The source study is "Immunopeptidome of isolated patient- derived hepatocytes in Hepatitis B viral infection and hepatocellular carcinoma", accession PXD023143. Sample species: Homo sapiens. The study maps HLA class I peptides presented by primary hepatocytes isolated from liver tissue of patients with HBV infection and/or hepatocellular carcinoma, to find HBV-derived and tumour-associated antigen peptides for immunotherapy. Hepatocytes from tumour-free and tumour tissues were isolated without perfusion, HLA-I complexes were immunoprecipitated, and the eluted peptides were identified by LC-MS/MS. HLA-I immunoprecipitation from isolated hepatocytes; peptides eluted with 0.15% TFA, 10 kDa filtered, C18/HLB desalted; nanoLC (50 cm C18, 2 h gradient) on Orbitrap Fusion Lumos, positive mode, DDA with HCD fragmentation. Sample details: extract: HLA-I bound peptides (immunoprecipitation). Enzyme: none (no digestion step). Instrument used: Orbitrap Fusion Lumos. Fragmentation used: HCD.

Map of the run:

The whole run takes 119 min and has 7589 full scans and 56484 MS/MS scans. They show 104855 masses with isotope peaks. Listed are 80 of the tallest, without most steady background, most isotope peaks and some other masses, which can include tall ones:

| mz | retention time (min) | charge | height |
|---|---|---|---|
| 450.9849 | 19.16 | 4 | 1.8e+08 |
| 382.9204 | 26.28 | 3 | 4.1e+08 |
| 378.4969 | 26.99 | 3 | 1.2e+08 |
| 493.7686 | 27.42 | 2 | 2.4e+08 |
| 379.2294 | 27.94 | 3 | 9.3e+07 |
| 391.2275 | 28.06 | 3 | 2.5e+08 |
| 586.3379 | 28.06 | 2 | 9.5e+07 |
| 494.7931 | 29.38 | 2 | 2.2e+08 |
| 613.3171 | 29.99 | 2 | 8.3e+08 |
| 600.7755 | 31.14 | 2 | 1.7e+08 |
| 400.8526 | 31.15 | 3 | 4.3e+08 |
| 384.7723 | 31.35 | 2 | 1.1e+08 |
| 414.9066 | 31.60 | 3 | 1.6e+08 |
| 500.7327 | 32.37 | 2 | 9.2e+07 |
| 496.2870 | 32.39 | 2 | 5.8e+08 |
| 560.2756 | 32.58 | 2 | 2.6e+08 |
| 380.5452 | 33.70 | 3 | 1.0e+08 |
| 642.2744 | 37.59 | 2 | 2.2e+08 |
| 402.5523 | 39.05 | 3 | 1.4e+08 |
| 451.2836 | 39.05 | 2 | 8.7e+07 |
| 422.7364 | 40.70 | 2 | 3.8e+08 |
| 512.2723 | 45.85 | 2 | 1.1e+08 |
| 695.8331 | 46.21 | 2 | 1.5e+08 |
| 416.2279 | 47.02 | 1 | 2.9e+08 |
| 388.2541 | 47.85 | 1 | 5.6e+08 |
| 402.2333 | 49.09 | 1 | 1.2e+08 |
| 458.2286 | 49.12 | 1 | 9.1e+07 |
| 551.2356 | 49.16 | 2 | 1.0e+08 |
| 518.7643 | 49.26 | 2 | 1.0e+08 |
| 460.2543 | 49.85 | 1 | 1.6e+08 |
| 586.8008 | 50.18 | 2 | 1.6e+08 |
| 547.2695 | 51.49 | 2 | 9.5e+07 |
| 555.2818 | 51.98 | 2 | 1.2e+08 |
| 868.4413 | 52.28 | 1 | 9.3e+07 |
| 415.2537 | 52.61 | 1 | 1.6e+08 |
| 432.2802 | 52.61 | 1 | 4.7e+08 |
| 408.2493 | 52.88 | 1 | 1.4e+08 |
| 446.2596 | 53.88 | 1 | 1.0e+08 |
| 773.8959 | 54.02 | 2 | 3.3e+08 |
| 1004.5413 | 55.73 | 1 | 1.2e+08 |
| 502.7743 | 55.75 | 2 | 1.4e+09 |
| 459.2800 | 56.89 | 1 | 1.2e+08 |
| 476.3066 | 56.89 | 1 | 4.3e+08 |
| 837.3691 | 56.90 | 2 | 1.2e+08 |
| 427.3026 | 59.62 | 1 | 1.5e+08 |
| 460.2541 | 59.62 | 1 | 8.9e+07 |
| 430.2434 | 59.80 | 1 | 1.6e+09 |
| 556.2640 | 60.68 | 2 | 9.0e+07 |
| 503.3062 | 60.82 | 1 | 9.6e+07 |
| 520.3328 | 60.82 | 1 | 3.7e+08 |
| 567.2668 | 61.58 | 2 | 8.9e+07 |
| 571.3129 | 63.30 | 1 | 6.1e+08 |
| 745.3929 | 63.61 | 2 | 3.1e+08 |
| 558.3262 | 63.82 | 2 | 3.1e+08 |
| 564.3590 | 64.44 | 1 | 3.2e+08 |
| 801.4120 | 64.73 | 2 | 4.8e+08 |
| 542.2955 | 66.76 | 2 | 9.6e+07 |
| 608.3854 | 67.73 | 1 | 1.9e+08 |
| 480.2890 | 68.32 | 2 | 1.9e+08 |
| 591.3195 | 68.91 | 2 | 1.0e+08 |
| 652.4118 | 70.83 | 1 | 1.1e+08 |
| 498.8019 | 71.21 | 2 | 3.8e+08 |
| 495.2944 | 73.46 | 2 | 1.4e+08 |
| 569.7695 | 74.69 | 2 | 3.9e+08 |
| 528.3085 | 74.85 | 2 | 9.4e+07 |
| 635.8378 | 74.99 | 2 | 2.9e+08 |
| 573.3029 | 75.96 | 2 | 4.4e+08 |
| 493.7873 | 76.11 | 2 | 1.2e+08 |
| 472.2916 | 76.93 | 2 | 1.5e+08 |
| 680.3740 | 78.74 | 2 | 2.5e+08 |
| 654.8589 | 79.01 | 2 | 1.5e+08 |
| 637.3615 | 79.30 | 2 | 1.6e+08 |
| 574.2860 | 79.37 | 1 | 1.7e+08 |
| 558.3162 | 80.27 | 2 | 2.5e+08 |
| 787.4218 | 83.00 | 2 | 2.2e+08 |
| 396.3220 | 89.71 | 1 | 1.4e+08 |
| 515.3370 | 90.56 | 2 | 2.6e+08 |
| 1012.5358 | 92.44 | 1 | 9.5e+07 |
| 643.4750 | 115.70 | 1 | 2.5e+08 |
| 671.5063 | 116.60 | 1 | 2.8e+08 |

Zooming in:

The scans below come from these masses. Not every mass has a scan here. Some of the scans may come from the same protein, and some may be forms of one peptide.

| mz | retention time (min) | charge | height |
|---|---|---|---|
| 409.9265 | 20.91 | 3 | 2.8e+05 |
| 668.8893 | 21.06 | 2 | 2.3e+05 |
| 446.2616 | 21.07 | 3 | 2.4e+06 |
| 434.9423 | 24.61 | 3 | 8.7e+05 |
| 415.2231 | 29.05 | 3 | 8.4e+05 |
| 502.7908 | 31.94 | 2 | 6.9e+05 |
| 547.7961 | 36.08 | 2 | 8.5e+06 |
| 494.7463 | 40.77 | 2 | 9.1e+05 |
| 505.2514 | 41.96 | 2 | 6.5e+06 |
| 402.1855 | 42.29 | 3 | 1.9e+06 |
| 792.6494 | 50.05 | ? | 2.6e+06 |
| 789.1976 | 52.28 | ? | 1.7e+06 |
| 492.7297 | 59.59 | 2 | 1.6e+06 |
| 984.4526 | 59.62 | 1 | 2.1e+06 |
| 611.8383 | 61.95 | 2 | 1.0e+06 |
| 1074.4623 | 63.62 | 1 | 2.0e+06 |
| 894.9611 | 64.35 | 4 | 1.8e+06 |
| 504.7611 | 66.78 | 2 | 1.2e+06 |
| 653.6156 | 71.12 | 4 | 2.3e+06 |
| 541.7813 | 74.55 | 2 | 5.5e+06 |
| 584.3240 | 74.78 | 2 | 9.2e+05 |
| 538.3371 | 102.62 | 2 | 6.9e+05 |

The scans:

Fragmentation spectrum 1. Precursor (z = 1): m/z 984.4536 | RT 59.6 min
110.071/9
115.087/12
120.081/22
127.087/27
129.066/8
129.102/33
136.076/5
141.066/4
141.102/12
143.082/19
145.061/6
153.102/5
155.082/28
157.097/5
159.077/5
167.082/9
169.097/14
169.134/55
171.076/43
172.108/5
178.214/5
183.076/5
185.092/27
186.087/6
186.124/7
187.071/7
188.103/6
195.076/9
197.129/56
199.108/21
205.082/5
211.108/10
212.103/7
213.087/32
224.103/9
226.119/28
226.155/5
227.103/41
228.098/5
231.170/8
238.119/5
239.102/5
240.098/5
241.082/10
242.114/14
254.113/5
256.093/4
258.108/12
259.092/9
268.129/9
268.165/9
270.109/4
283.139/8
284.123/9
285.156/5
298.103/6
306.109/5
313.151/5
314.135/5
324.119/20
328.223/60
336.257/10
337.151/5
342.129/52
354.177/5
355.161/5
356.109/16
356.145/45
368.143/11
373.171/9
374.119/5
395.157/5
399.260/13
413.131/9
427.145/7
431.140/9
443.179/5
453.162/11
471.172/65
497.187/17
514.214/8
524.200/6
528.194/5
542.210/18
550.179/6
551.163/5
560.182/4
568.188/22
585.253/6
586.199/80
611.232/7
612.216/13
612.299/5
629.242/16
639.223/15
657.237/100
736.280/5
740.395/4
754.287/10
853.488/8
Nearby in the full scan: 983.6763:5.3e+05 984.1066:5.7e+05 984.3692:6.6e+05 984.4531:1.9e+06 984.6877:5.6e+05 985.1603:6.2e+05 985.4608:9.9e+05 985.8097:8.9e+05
Proposed peptide: DPEEDAPVL
Match probability: 0.99
Fragment ions: 185.092 a2, 213.087 b2, 231.170 y2, 268.165 int. APV, 284.123 int. DAP, 314.135 a3, 328.223 y3, 342.129 b3, 356.109 int. EED-H2O, 356.145 int. PEE, 374.119 int. EED, 399.260 y4, 443.179 a4, 453.162 b4-H2O, 471.172 b4, 542.210 int. PEEDA, 568.188 b5-H2O, 586.199 b5, 629.242 a6, 639.223 b6-H2O, 657.237 b6, 736.280 b7-H2O, 754.287 b7

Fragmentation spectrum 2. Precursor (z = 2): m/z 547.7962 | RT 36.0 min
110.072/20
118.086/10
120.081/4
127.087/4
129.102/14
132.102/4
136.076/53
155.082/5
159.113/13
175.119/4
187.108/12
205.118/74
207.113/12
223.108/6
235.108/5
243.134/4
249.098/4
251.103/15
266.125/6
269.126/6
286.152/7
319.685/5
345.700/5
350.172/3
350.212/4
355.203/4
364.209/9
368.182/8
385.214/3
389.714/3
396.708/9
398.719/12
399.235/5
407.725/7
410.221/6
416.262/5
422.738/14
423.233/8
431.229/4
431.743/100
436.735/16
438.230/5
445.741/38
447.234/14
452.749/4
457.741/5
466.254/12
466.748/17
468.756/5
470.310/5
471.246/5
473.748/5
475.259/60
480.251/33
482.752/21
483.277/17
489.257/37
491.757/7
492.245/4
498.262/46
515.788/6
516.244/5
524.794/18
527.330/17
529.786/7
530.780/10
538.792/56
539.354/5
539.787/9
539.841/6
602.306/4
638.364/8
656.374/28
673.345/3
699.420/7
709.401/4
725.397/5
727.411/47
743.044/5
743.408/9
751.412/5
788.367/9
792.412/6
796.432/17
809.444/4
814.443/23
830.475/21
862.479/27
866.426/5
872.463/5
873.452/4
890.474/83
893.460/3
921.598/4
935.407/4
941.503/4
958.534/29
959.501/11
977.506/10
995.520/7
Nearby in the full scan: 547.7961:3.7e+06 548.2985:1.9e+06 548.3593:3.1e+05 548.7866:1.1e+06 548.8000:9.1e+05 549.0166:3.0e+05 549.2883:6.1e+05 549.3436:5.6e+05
Proposed peptide: ERLKEAYSV
Match probability: 0.99
Fragment ions: 118.086 y1, 136.076 Imm-Y, 187.108 y2-H2O, 205.118 y2, 207.113 int. AY-CO, 223.108 int. YS-CO, 235.108 int. AY, 251.103 int. YS, 269.126 b2-NH3, 286.152 b2, 319.685 b5-H2O++, 350.172 y3-H2O, 355.203 b6-H2O++, 364.209 b6++, 368.182 y3, 396.708 y7-NH3++, 399.235 b3, 436.735 b7-H2O++, 445.741 b7++, 480.251 b8-H2O++, 483.277 y8++, 489.257 b8++, 492.245 int. KEAY, 527.330 b4, 538.792 prec-H2O++, 638.364 b5-H2O, 656.374 b5, 699.420 a6, 709.401 b6-H2O, 727.411 b6, 792.412 y7-NH3, 809.444 y7, 862.479 a7, 872.463 b7-H2O, 873.452 b7-NH3, 890.474 b7, 959.501 b8-H2O, 977.506 b8

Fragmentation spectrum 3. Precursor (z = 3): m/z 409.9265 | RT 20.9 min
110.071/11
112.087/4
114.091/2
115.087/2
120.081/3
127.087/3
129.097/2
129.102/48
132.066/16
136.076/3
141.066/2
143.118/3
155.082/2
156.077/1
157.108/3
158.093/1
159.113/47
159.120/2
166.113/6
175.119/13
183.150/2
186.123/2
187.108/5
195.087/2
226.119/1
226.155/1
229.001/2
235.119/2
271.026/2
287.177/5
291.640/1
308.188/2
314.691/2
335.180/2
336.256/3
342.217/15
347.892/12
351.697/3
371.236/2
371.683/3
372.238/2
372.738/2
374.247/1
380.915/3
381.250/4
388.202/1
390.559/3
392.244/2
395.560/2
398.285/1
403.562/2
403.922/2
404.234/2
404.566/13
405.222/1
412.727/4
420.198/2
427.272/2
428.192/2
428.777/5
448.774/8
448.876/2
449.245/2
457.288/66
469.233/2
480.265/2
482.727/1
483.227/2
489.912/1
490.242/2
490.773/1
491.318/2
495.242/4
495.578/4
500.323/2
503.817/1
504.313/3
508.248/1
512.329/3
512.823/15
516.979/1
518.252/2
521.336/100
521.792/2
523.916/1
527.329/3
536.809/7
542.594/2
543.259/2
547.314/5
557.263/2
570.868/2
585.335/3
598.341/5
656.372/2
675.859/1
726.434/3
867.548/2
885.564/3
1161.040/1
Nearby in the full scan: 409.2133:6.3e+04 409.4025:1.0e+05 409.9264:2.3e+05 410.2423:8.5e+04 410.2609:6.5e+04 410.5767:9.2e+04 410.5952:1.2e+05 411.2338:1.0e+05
Proposed peptide: SVKGIKGRLNR
Match probability: 0.99
Fragment ions: 112.087 Imm-R-NH3, 157.108 y1-H2O, 158.093 y1-NH3, 159.113 a2, 175.119 y1, 186.123 int. KG, 187.108 b2, 308.188 y5++, 347.892 y9+++, 372.238 y6++, 380.915 y10+++, 403.922 prec-H2O+++, 428.777 y7++, 448.774 y8-NH3++, 457.288 y8++, 512.823 y9-NH3++, 521.336 y9++, 527.329 b10++, 570.868 y10++, 598.341 y5-NH3, 726.434 y6-NH3

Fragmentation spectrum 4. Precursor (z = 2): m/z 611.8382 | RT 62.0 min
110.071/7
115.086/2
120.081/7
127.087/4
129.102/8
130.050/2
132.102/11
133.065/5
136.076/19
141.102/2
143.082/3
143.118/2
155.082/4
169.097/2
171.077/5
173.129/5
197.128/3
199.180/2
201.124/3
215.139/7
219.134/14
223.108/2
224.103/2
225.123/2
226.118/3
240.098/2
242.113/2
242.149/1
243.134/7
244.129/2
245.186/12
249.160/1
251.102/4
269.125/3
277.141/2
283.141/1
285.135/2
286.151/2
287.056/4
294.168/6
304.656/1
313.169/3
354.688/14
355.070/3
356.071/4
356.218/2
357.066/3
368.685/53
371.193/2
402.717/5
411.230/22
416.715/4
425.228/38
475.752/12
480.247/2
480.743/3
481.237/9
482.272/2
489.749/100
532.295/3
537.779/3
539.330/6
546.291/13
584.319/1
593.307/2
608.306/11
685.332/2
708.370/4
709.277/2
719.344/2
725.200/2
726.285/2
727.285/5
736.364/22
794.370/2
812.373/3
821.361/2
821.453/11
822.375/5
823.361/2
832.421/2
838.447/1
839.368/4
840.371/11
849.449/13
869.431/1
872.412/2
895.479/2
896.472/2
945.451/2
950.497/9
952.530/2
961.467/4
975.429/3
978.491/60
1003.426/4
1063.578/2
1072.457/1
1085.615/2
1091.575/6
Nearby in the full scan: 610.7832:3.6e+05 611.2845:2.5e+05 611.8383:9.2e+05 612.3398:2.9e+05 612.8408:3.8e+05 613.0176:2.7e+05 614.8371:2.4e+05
Proposed peptide: HRWQQIEIL
Match probability: 0.99
Fragment ions: 110.071 Imm-H, 132.102 y1, 215.139 int. IE-CO, 225.123 int. IE-H2O, 242.149 int. QI, 243.134 int. IE, 245.186 y2, 277.141 b2-NH3, 294.168 b2, 304.656 b4++, 356.218 y3-H2O, 368.685 b5++, 371.193 int. QIE, 416.715 b6-NH3++, 425.228 b6++, 480.247 b3, 480.743 b7-H2O++, 481.237 b7-NH3++, 489.749 b7++, 537.779 b8-NH3++, 546.291 b8++, 608.306 b4, 708.370 a5, 719.344 b5-NH3, 736.364 b5, 821.453 a6, 832.421 b6-NH3, 849.449 b6, 950.497 a7, 961.467 b7-NH3, 978.491 b7, 1063.578 a8, 1085.615 y8, 1091.575 b8

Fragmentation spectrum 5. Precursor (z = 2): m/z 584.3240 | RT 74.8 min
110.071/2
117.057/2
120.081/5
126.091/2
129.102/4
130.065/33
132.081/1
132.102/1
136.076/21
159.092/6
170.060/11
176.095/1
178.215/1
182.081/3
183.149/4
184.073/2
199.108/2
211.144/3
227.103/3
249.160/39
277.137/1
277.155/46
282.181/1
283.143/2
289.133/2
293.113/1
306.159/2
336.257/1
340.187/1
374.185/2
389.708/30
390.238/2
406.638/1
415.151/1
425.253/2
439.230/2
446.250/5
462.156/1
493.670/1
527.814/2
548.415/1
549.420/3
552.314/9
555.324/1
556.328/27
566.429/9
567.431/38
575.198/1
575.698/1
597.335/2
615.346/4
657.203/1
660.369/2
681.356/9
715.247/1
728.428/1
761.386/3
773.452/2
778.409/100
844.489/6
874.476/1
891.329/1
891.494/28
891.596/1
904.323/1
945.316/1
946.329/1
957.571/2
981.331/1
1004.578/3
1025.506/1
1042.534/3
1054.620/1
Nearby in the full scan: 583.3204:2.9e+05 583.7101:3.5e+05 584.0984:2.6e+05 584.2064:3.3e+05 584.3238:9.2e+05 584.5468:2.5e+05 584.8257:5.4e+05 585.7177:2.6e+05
Proposed peptide: YLLPELTRY
Match probability: 0.99
Fragment ions: 136.076 Imm-Y, 182.081 y1, 183.149 int. LP-CO, 199.108 int. PE-CO, 211.144 int. LP, 227.103 int. PE, 249.160 a2, 277.155 b2, 340.187 int. LPE, 389.708 y6++, 390.238 b3, 439.230 y3, 446.250 y7++, 552.314 y4, 597.335 int. PELTR, 681.356 y5, 761.386 y6-NH3, 778.409 y6, 891.494 y7, 1004.578 y8

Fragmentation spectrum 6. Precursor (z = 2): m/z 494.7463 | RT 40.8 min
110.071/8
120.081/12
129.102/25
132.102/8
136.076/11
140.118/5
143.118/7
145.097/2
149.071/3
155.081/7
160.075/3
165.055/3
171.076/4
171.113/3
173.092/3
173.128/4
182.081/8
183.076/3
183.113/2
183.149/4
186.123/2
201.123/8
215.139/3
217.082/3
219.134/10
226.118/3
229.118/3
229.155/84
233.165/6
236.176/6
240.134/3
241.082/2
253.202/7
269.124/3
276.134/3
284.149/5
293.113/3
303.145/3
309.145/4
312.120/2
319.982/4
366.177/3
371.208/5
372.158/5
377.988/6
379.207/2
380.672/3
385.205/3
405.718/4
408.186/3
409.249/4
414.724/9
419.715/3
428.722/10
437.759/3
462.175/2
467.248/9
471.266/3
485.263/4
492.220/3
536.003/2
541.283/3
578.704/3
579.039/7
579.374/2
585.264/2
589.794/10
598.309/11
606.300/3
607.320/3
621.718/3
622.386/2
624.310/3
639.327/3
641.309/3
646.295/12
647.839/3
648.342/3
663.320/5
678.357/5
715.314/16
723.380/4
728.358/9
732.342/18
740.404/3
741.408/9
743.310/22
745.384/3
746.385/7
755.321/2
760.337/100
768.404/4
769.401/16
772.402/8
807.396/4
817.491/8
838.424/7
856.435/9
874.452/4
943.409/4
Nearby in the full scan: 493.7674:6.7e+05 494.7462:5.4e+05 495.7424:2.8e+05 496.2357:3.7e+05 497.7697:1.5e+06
Proposed peptide: YRDGPGNPL
Match probability: 0.95
Fragment ions: 132.102 y1, 136.076 Imm-Y, 229.155 y2, 269.124 int. PGN, 303.145 b2-NH3, 366.177 int. PGNP, 372.158 b7-NH3++, 380.672 b7++, 492.220 b4, 646.295 b6, 732.342 a7, 743.310 b7-NH3, 760.337 b7

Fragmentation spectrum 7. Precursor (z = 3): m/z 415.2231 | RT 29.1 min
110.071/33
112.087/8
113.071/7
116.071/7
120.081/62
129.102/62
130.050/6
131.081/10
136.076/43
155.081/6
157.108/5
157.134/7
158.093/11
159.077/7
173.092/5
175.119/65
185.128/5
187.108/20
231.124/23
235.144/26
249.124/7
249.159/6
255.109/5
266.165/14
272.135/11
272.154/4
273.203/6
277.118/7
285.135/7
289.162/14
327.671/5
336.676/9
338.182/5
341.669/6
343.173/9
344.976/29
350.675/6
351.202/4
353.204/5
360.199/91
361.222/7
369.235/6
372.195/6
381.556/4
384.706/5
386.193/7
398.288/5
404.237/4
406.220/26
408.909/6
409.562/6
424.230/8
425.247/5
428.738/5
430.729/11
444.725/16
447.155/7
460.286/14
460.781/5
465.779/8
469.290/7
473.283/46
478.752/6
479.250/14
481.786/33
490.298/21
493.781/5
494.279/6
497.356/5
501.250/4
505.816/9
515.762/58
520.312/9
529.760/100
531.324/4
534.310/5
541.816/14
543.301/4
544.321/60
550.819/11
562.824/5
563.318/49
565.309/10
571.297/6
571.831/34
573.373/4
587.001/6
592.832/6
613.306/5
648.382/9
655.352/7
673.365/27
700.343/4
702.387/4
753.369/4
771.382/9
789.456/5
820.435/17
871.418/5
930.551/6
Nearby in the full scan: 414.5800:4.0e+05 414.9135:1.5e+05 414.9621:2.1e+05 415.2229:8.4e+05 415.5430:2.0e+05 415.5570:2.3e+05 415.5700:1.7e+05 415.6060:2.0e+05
Proposed peptide: GTKHFEALANR
Match probability: 0.99
Fragment ions: 110.071 Imm-H, 112.087 Imm-R-NH3, 120.081 Imm-F, 131.081 a2, 157.108 y1-H2O, 158.093 y1-NH3, 159.077 b2, 175.119 y1, 272.135 y2-NH3, 289.162 y2, 341.669 b6-H2O++, 343.173 y3-NH3, 350.675 b6++, 360.199 y3, 386.193 b7++, 406.220 b4-H2O, 424.230 b4, 473.283 y4, 479.250 y8++, 543.301 y9++, 544.321 y5, 571.297 b5, 655.352 y6-H2O, 673.365 y6, 700.343 b6, 753.369 b7-H2O, 771.382 b7, 820.435 y7

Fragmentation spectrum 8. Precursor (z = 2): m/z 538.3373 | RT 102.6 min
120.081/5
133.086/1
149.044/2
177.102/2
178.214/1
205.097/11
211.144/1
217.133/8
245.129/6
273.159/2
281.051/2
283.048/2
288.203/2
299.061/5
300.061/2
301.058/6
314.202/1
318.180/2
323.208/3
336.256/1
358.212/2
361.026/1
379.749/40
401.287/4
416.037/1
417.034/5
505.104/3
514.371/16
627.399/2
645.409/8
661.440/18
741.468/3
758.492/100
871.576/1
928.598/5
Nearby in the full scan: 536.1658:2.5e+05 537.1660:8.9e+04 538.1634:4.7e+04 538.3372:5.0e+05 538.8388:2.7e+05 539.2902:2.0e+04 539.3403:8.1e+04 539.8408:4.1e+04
Proposed peptide: FGIPFLLRI
Match probability: 0.99
Fragment ions: 120.081 Imm-F, 177.102 a2, 205.097 b2, 211.144 int. IP, 217.133 int. PF-CO, 245.129 int. PF, 288.203 y2, 318.180 b3, 358.212 int. IPF, 379.749 y6++, 401.287 y3, 514.371 y4, 627.399 int. PFLLR, 661.440 y5, 741.468 y6-NH3, 758.492 y6, 871.576 y7, 928.598 y8

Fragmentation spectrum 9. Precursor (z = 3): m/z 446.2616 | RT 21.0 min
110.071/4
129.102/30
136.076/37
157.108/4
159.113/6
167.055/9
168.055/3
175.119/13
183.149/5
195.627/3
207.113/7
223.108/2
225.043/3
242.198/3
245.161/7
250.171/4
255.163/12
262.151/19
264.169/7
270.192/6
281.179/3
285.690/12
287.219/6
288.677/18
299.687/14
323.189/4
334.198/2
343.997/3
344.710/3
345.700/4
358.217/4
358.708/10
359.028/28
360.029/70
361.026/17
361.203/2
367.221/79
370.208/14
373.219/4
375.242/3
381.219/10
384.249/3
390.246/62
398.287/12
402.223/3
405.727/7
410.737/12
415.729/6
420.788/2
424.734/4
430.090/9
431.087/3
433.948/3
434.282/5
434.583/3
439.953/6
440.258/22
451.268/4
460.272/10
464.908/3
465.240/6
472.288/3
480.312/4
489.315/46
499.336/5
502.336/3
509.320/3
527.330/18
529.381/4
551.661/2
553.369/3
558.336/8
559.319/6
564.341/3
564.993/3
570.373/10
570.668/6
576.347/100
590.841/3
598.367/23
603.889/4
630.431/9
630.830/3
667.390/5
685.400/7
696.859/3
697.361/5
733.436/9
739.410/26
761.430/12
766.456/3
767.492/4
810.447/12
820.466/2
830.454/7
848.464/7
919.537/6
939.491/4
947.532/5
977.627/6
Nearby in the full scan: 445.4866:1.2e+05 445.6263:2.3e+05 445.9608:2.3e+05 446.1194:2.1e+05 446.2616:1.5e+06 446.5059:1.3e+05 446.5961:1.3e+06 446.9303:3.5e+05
Proposed peptide: RLKEAYSVKSR
Match probability: 0.99
Fragment ions: 136.076 Imm-Y, 157.108 y1-H2O, 175.119 y1, 195.627 y3++, 242.198 a2, 245.161 y4++, 255.163 b4-H2O++, 262.151 y2, 264.169 b4++, 270.192 b2, 288.677 y5++, 299.687 b5++, 361.203 y6-H2O++, 370.208 y6++, 373.219 y3-NH3, 381.219 b6++, 390.246 y3, 398.287 b3, 405.727 y7++, 415.729 b7-H2O++, 424.734 b7++, 440.258 prec-H2O+++, 472.288 y4-NH3, 489.315 y4, 499.336 a4, 509.320 b4-H2O, 527.330 b4, 558.336 y5-H2O, 559.319 y5-NH3, 570.373 a5, 576.347 y5, 590.841 y10++, 598.367 b5, 733.436 a6, 739.410 y6, 761.430 b6, 810.447 y7, 820.466 a7, 830.454 b7-H2O, 848.464 b7, 919.537 a8, 939.491 y8, 947.532 b8

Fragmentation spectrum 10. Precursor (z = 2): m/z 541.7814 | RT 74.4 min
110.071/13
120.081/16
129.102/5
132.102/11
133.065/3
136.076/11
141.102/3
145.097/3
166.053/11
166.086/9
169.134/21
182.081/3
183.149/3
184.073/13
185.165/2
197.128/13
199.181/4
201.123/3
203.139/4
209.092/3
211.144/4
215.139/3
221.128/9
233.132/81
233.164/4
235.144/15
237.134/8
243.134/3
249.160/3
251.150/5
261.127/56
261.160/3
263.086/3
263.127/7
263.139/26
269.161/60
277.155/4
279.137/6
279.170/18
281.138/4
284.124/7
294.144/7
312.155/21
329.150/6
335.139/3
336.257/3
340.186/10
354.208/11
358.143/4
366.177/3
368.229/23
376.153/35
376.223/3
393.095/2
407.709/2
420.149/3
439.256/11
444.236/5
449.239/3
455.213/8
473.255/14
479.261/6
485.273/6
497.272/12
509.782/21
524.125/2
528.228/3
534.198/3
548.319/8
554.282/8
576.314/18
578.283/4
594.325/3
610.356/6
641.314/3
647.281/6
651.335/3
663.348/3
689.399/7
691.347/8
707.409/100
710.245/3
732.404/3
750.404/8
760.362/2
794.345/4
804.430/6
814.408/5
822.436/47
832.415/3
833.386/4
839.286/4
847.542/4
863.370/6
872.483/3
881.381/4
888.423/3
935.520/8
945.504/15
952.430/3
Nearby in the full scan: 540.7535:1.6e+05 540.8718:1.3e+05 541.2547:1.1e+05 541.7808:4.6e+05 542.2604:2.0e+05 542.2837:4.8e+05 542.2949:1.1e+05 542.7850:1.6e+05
Proposed peptide: M[Oxidation]LDPLEVHL
Match probability: 0.99
Fragment ions: 110.071 Imm-H, 132.102 y1, 183.149 int. PL-CO, 197.128 b2-CH4SO, 211.144 int. PL, 215.139 int. LE-CO, 233.132 a2, 237.134 int. VH, 243.134 int. LE, 251.150 y2-H2O, 261.127 b2, 269.161 y2, 312.155 b3-CH4SO, 340.186 int. PLE, 354.208 y6++, 358.143 b3-H2O, 366.177 int. EVH, 368.229 y3, 376.153 b3, 439.256 int. LDPL, 455.213 int. DPLE, 479.261 y4-H2O, 497.272 y4, 509.782 prec-CH4SO++, 576.314 int. PLEVH, 610.356 y5, 651.335 b6-CH4SO, 689.399 y6-H2O, 707.409 y6, 750.404 b7-CH4SO, 804.430 y7-H2O, 814.408 b7, 822.436 y7, 935.520 y8

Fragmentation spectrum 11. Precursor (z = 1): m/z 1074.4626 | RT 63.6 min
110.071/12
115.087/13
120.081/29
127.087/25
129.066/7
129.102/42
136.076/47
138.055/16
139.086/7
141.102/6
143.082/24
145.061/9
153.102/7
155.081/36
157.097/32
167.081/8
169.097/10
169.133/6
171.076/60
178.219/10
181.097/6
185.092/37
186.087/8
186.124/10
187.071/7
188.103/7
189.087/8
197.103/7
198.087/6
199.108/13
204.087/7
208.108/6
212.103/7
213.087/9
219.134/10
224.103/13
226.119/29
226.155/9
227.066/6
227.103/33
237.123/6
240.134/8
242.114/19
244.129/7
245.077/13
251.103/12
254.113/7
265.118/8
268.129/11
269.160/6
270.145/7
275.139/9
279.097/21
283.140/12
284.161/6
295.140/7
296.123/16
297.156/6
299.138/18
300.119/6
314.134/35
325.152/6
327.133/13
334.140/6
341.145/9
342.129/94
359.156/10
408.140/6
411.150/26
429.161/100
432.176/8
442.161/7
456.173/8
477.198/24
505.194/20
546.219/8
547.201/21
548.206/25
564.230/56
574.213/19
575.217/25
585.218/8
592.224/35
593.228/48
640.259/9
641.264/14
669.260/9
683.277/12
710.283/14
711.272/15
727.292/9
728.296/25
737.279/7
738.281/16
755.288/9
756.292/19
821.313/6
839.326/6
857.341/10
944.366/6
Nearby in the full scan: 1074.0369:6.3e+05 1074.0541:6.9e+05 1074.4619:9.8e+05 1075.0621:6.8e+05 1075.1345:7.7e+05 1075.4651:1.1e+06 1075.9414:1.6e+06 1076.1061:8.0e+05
Proposed peptide: SPEDYYTSL
Match probability: 0.90
Fragment ions: 136.076 Imm-Y, 157.097 a2, 185.092 b2, 219.134 y2, 314.134 b3, 342.129 int. PED, 408.140 int. EDY, 411.150 b4-H2O, 429.161 b4, 442.161 int. DYY, 505.194 int. PEDY, 564.230 a5, 574.213 b5-H2O, 592.224 b5, 727.292 a6, 737.279 b6-H2O, 755.288 b6

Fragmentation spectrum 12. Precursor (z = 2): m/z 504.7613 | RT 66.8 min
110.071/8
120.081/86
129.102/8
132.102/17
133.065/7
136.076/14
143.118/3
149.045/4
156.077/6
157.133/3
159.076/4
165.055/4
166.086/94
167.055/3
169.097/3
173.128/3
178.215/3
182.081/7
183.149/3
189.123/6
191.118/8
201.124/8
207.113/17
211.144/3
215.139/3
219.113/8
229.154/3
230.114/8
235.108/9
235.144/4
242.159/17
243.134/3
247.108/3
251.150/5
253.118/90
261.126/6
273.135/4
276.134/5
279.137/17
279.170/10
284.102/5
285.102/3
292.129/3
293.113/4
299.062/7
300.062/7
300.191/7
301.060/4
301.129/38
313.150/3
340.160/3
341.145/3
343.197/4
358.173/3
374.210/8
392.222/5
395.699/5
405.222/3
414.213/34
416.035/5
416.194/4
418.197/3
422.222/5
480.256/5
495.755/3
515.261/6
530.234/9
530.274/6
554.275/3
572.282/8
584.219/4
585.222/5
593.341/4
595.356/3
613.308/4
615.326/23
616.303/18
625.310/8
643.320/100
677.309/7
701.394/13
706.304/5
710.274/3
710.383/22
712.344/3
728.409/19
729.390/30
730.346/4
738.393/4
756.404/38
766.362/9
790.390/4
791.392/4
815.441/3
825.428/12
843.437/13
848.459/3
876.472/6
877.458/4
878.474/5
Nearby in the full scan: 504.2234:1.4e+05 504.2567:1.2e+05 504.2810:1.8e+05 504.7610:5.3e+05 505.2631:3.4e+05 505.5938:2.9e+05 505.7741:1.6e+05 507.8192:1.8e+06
Proposed peptide: YHITGAISF
Match probability: 0.99
Fragment ions: 110.071 Imm-H, 120.081 Imm-F, 136.076 Imm-Y, 159.076 int. TG, 166.086 y1, 173.128 int. IS-CO, 201.124 int. IS, 215.139 int. IT, 230.114 int. TGA, 235.108 y2-H2O, 251.150 int. HI, 253.118 y2, 273.135 a2, 301.129 b2, 343.197 int. ITGA, 414.213 b3, 422.222 b8++, 495.755 prec-H2O++, 515.261 b4, 554.275 b5-H2O, 572.282 b5, 615.326 a6, 625.310 b6-H2O, 643.320 b6, 728.409 a7, 738.393 b7-H2O, 756.404 b7, 815.441 a8, 825.428 b8-H2O, 843.437 b8

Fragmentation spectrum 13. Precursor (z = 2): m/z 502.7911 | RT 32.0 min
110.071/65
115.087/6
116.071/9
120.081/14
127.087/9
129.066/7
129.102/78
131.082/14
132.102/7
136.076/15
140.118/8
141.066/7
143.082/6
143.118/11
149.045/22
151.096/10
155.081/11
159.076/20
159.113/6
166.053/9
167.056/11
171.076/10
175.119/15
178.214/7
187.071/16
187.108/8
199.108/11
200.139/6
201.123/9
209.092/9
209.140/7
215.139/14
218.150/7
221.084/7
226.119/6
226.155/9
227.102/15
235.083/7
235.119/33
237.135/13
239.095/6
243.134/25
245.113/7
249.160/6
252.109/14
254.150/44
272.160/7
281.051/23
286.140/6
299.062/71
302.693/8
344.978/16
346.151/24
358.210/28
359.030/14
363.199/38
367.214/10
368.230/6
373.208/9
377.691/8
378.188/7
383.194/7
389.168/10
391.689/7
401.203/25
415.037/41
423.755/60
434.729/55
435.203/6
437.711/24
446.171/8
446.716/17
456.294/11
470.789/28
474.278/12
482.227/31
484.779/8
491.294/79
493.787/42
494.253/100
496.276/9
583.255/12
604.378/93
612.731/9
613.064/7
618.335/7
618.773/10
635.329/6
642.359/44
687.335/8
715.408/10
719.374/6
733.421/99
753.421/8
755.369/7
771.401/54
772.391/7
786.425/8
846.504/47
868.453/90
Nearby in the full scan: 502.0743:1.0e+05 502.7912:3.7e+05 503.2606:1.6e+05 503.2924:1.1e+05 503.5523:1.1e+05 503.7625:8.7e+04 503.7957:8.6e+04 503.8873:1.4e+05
Proposed peptide: GTLEIKTSR
Match probability: 0.99
Fragment ions: 131.082 a2, 141.066 b2-H2O, 159.076 b2, 175.119 y1, 254.150 b3-H2O, 272.160 b3, 302.693 y5++, 358.210 y6-H2O++, 363.199 y3, 367.214 y6++, 373.208 a4, 383.194 b4-H2O, 401.203 b4, 423.755 y7++, 474.278 y8++, 491.294 y4, 493.787 prec-H2O++, 496.276 b5-H2O, 604.378 y5, 715.408 y6-H2O, 733.421 y6, 846.504 y7
Another precursor seems to contribute: HPEGEAPRL [z=2] - 132.102 y1, 235.119 b2, 456.294 y4, 642.359 y6, 771.401 y7, 868.453 y8

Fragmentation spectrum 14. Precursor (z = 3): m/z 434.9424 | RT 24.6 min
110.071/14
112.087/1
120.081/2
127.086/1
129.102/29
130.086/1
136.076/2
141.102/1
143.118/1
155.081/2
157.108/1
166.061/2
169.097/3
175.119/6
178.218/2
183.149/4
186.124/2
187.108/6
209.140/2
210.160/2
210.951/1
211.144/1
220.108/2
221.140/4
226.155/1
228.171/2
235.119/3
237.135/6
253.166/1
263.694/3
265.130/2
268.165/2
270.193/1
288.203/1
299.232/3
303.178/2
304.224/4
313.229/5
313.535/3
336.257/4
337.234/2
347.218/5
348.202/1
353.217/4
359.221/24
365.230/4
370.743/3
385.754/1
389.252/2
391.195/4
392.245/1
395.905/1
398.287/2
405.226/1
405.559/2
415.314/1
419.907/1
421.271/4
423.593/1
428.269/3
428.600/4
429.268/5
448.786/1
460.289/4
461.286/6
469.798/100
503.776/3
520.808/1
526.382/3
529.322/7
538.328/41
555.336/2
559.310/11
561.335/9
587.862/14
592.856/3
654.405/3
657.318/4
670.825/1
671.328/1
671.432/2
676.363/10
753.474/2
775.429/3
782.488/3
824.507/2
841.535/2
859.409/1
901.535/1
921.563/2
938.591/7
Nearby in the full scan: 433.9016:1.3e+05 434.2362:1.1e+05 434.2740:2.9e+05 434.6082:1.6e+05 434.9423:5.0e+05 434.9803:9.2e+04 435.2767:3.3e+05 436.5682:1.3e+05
Proposed peptide: KVHPAVVIRQR
Match probability: 0.99
Fragment ions: 110.071 Imm-H, 112.087 Imm-R-NH3, 141.102 int. PA-CO, 157.108 y1-H2O, 169.097 int. PA, 175.119 y1, 209.140 int. VH-CO, 210.160 b2-H2O, 211.144 b2-NH3, 228.171 b2, 235.119 int. HP, 237.135 int. VH, 268.165 int. PAV, 270.193 int. IR, 303.178 y2, 313.535 y8+++, 337.234 a3, 347.218 b3-H2O, 348.202 b3-NH3, 359.221 y9+++, 365.230 b3, 385.754 y6++, 392.245 y10+++, 405.226 int. VHPA, 421.271 y7++, 429.268 prec-NH3+++, 461.286 y8-NH3++, 469.798 y8++, 538.328 y9++, 555.336 y4-NH3, 587.862 y10++, 654.405 y5-NH3, 671.432 y5, 753.474 y6-NH3, 824.507 y7-NH3, 841.535 y7, 921.563 y8-NH3, 938.591 y8

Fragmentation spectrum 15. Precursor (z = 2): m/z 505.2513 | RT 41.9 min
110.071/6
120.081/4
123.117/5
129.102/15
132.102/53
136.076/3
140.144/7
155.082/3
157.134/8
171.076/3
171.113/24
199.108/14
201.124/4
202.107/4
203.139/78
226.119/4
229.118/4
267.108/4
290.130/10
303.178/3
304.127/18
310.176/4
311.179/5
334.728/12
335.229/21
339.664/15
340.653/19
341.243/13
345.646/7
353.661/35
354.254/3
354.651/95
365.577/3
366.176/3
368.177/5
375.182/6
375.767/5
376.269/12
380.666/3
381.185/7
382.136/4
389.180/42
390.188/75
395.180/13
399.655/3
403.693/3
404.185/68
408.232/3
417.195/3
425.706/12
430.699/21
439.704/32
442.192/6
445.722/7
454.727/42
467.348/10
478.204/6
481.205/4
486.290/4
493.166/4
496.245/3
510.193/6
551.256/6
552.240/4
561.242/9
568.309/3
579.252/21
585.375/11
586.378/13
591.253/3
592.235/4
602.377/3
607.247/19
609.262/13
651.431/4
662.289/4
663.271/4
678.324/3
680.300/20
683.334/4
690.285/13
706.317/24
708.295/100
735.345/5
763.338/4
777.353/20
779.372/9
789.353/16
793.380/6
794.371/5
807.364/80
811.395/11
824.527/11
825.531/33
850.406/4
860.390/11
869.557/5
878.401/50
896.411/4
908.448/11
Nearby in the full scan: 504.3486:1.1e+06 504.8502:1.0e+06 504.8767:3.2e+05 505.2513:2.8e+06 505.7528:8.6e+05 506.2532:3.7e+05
Proposed peptide: TPQDHEVAL
Match probability: 0.99
Fragment ions: 110.071 Imm-H, 132.102 y1, 171.113 a2, 199.108 b2, 201.124 int. EV-CO, 203.139 y2, 226.119 int. PQ, 229.118 int. EV, 267.108 int. HE, 290.130 b5++, 345.646 b6-H2O++, 354.651 b6++, 366.176 int. HEV, 382.136 int. DHE, 395.180 b7-H2O++, 404.185 b7++, 430.699 b8-H2O++, 439.704 b8++, 442.192 b4, 445.722 y8-H2O++, 454.727 y8++, 478.204 int. PQDH, 481.205 int. DHEV, 496.245 prec-H2O++, 510.193 int. QDHE, 551.256 a5, 561.242 b5-H2O, 568.309 y5, 579.252 b5, 607.247 int. PQDHE, 680.300 a6, 683.334 y6, 690.285 b6-H2O, 706.317 int. PQDHEV, 708.295 b6, 779.372 a7, 789.353 b7-H2O, 793.380 y7-H2O, 794.371 y7-NH3, 807.364 b7, 811.395 y7, 850.406 a8, 860.390 b8-H2O, 878.401 b8, 908.448 y8

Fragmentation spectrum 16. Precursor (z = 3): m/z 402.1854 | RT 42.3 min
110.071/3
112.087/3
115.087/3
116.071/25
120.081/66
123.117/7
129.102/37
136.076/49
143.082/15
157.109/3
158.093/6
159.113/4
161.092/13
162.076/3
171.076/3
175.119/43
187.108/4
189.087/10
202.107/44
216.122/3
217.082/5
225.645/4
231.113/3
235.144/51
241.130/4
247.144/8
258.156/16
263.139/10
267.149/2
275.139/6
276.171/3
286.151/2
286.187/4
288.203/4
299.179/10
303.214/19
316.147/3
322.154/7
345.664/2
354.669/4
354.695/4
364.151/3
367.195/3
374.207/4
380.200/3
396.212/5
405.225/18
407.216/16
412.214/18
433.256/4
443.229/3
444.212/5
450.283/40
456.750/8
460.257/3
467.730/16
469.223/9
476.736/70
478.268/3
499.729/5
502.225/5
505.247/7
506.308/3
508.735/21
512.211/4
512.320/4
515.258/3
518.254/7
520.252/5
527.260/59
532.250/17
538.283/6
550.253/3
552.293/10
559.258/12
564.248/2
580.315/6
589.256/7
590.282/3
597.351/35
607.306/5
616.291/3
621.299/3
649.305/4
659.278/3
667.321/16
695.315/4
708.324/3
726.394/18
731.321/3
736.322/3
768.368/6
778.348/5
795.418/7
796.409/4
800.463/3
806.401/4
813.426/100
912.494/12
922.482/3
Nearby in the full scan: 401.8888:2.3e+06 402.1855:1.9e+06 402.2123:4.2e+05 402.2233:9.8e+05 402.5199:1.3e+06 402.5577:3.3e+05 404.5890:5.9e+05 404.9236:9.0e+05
Proposed peptide: STERDFFM[Oxidation]R
Match probability: 0.99
Fragment ions: 112.087 Imm-R-NH3, 120.081 Imm-F, 157.109 y1-H2O, 158.093 y1-NH3, 161.092 a2, 171.076 b2-H2O, 175.119 y1, 189.087 b2, 258.156 y2-CH4SO, 322.154 y2, 405.225 y3-CH4SO, 412.214 y6-CH4SO++, 444.212 y6++, 469.223 y3, 476.736 y7-CH4SO++, 499.729 y7-H2O++, 508.735 y7++, 527.260 y8-CH4SO++, 550.253 y8-H2O++, 552.293 y4-CH4SO, 559.258 y8++, 589.256 b5, 616.291 y4, 667.321 y5-CH4SO, 731.321 y5, 736.322 b6
Another precursor seems to contribute: KYVSEFFKR [z=3] - 303.214 y2, 450.283 y3, 478.268 b4, 597.351 y4, 607.306 b5, 726.394 y5, 813.426 y6, 912.494 y7

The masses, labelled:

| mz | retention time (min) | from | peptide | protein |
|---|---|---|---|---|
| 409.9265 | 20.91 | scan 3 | SVKGIKGRLNR | RPL23 |
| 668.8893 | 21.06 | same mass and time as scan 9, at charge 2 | RLKEAYSVKSR | PRPF8 |
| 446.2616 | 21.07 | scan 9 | RLKEAYSVKSR | PRPF8 |
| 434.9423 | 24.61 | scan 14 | KVHPAVVIRQR | RPL23 |
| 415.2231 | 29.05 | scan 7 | GTKHFEALANR | SEC23A |
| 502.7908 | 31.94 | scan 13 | GTLEIKTSR | SEC23A |
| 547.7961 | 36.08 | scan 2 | ERLKEAYSV | PRPF8 |
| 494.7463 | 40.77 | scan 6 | YRDGPGNPL | USP7 |
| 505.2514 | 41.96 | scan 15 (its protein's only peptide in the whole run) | TPQDHEVAL | USP32 (or a close relative) (rests on one peptide) |
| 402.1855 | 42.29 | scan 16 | STERDFFM[Oxidation]R | EPAS1 |
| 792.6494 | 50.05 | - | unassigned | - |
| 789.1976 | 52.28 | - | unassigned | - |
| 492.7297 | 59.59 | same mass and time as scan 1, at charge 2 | DPEEDAPVL | PRPF8 |
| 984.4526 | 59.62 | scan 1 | DPEEDAPVL | PRPF8 |
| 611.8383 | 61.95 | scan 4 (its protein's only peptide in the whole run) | HRWQQIEIL | STIM1 (rests on one peptide) |
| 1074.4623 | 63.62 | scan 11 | SPEDYYTSL | EPAS1 |
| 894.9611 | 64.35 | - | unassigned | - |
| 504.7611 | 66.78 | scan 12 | YHITGAISF | PRPF8 |
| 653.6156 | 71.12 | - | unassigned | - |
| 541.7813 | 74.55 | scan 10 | M[Oxidation]LDPLEVHL | PRPF8 |
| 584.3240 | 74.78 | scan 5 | YLLPELTRY | EPAS1 |
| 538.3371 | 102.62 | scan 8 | FGIPFLLRI | USP7 |

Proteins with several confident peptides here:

- Scans 1, 2, 9, 10 and 12: 5 peptides of Pre-mRNA-processing-splicing factor 8 (PRPF8, Q6P2Q9). These scans cover residues 120-128, 196-204, 844-855 and 1868-1876 of its 2335 residues.
- Scans 3 and 14: 2 peptides of Large ribosomal subunit protein uL14 (RPL23, P62829). These scans cover residues 41-51 and 75-85 of its 140 residues.
- Scans 5, 11 and 16: 3 peptides of Endothelial PAS domain-containing protein 1 (EPAS1, Q99814). These scans cover residues 163-171, 484-492 and 834-842 of its 870 residues.
- Scans 6 and 8: 2 peptides of Ubiquitin carboxyl-terminal hydrolase 7 (USP7, Q93009). These scans cover residues 845-853 and 1003-1011 of its 1102 residues.
- Scans 7 and 13: 2 peptides of Protein transport protein Sec23A (SEC23A, Q15436). These scans cover residues 327-337 and 404-412 of its 765 residues.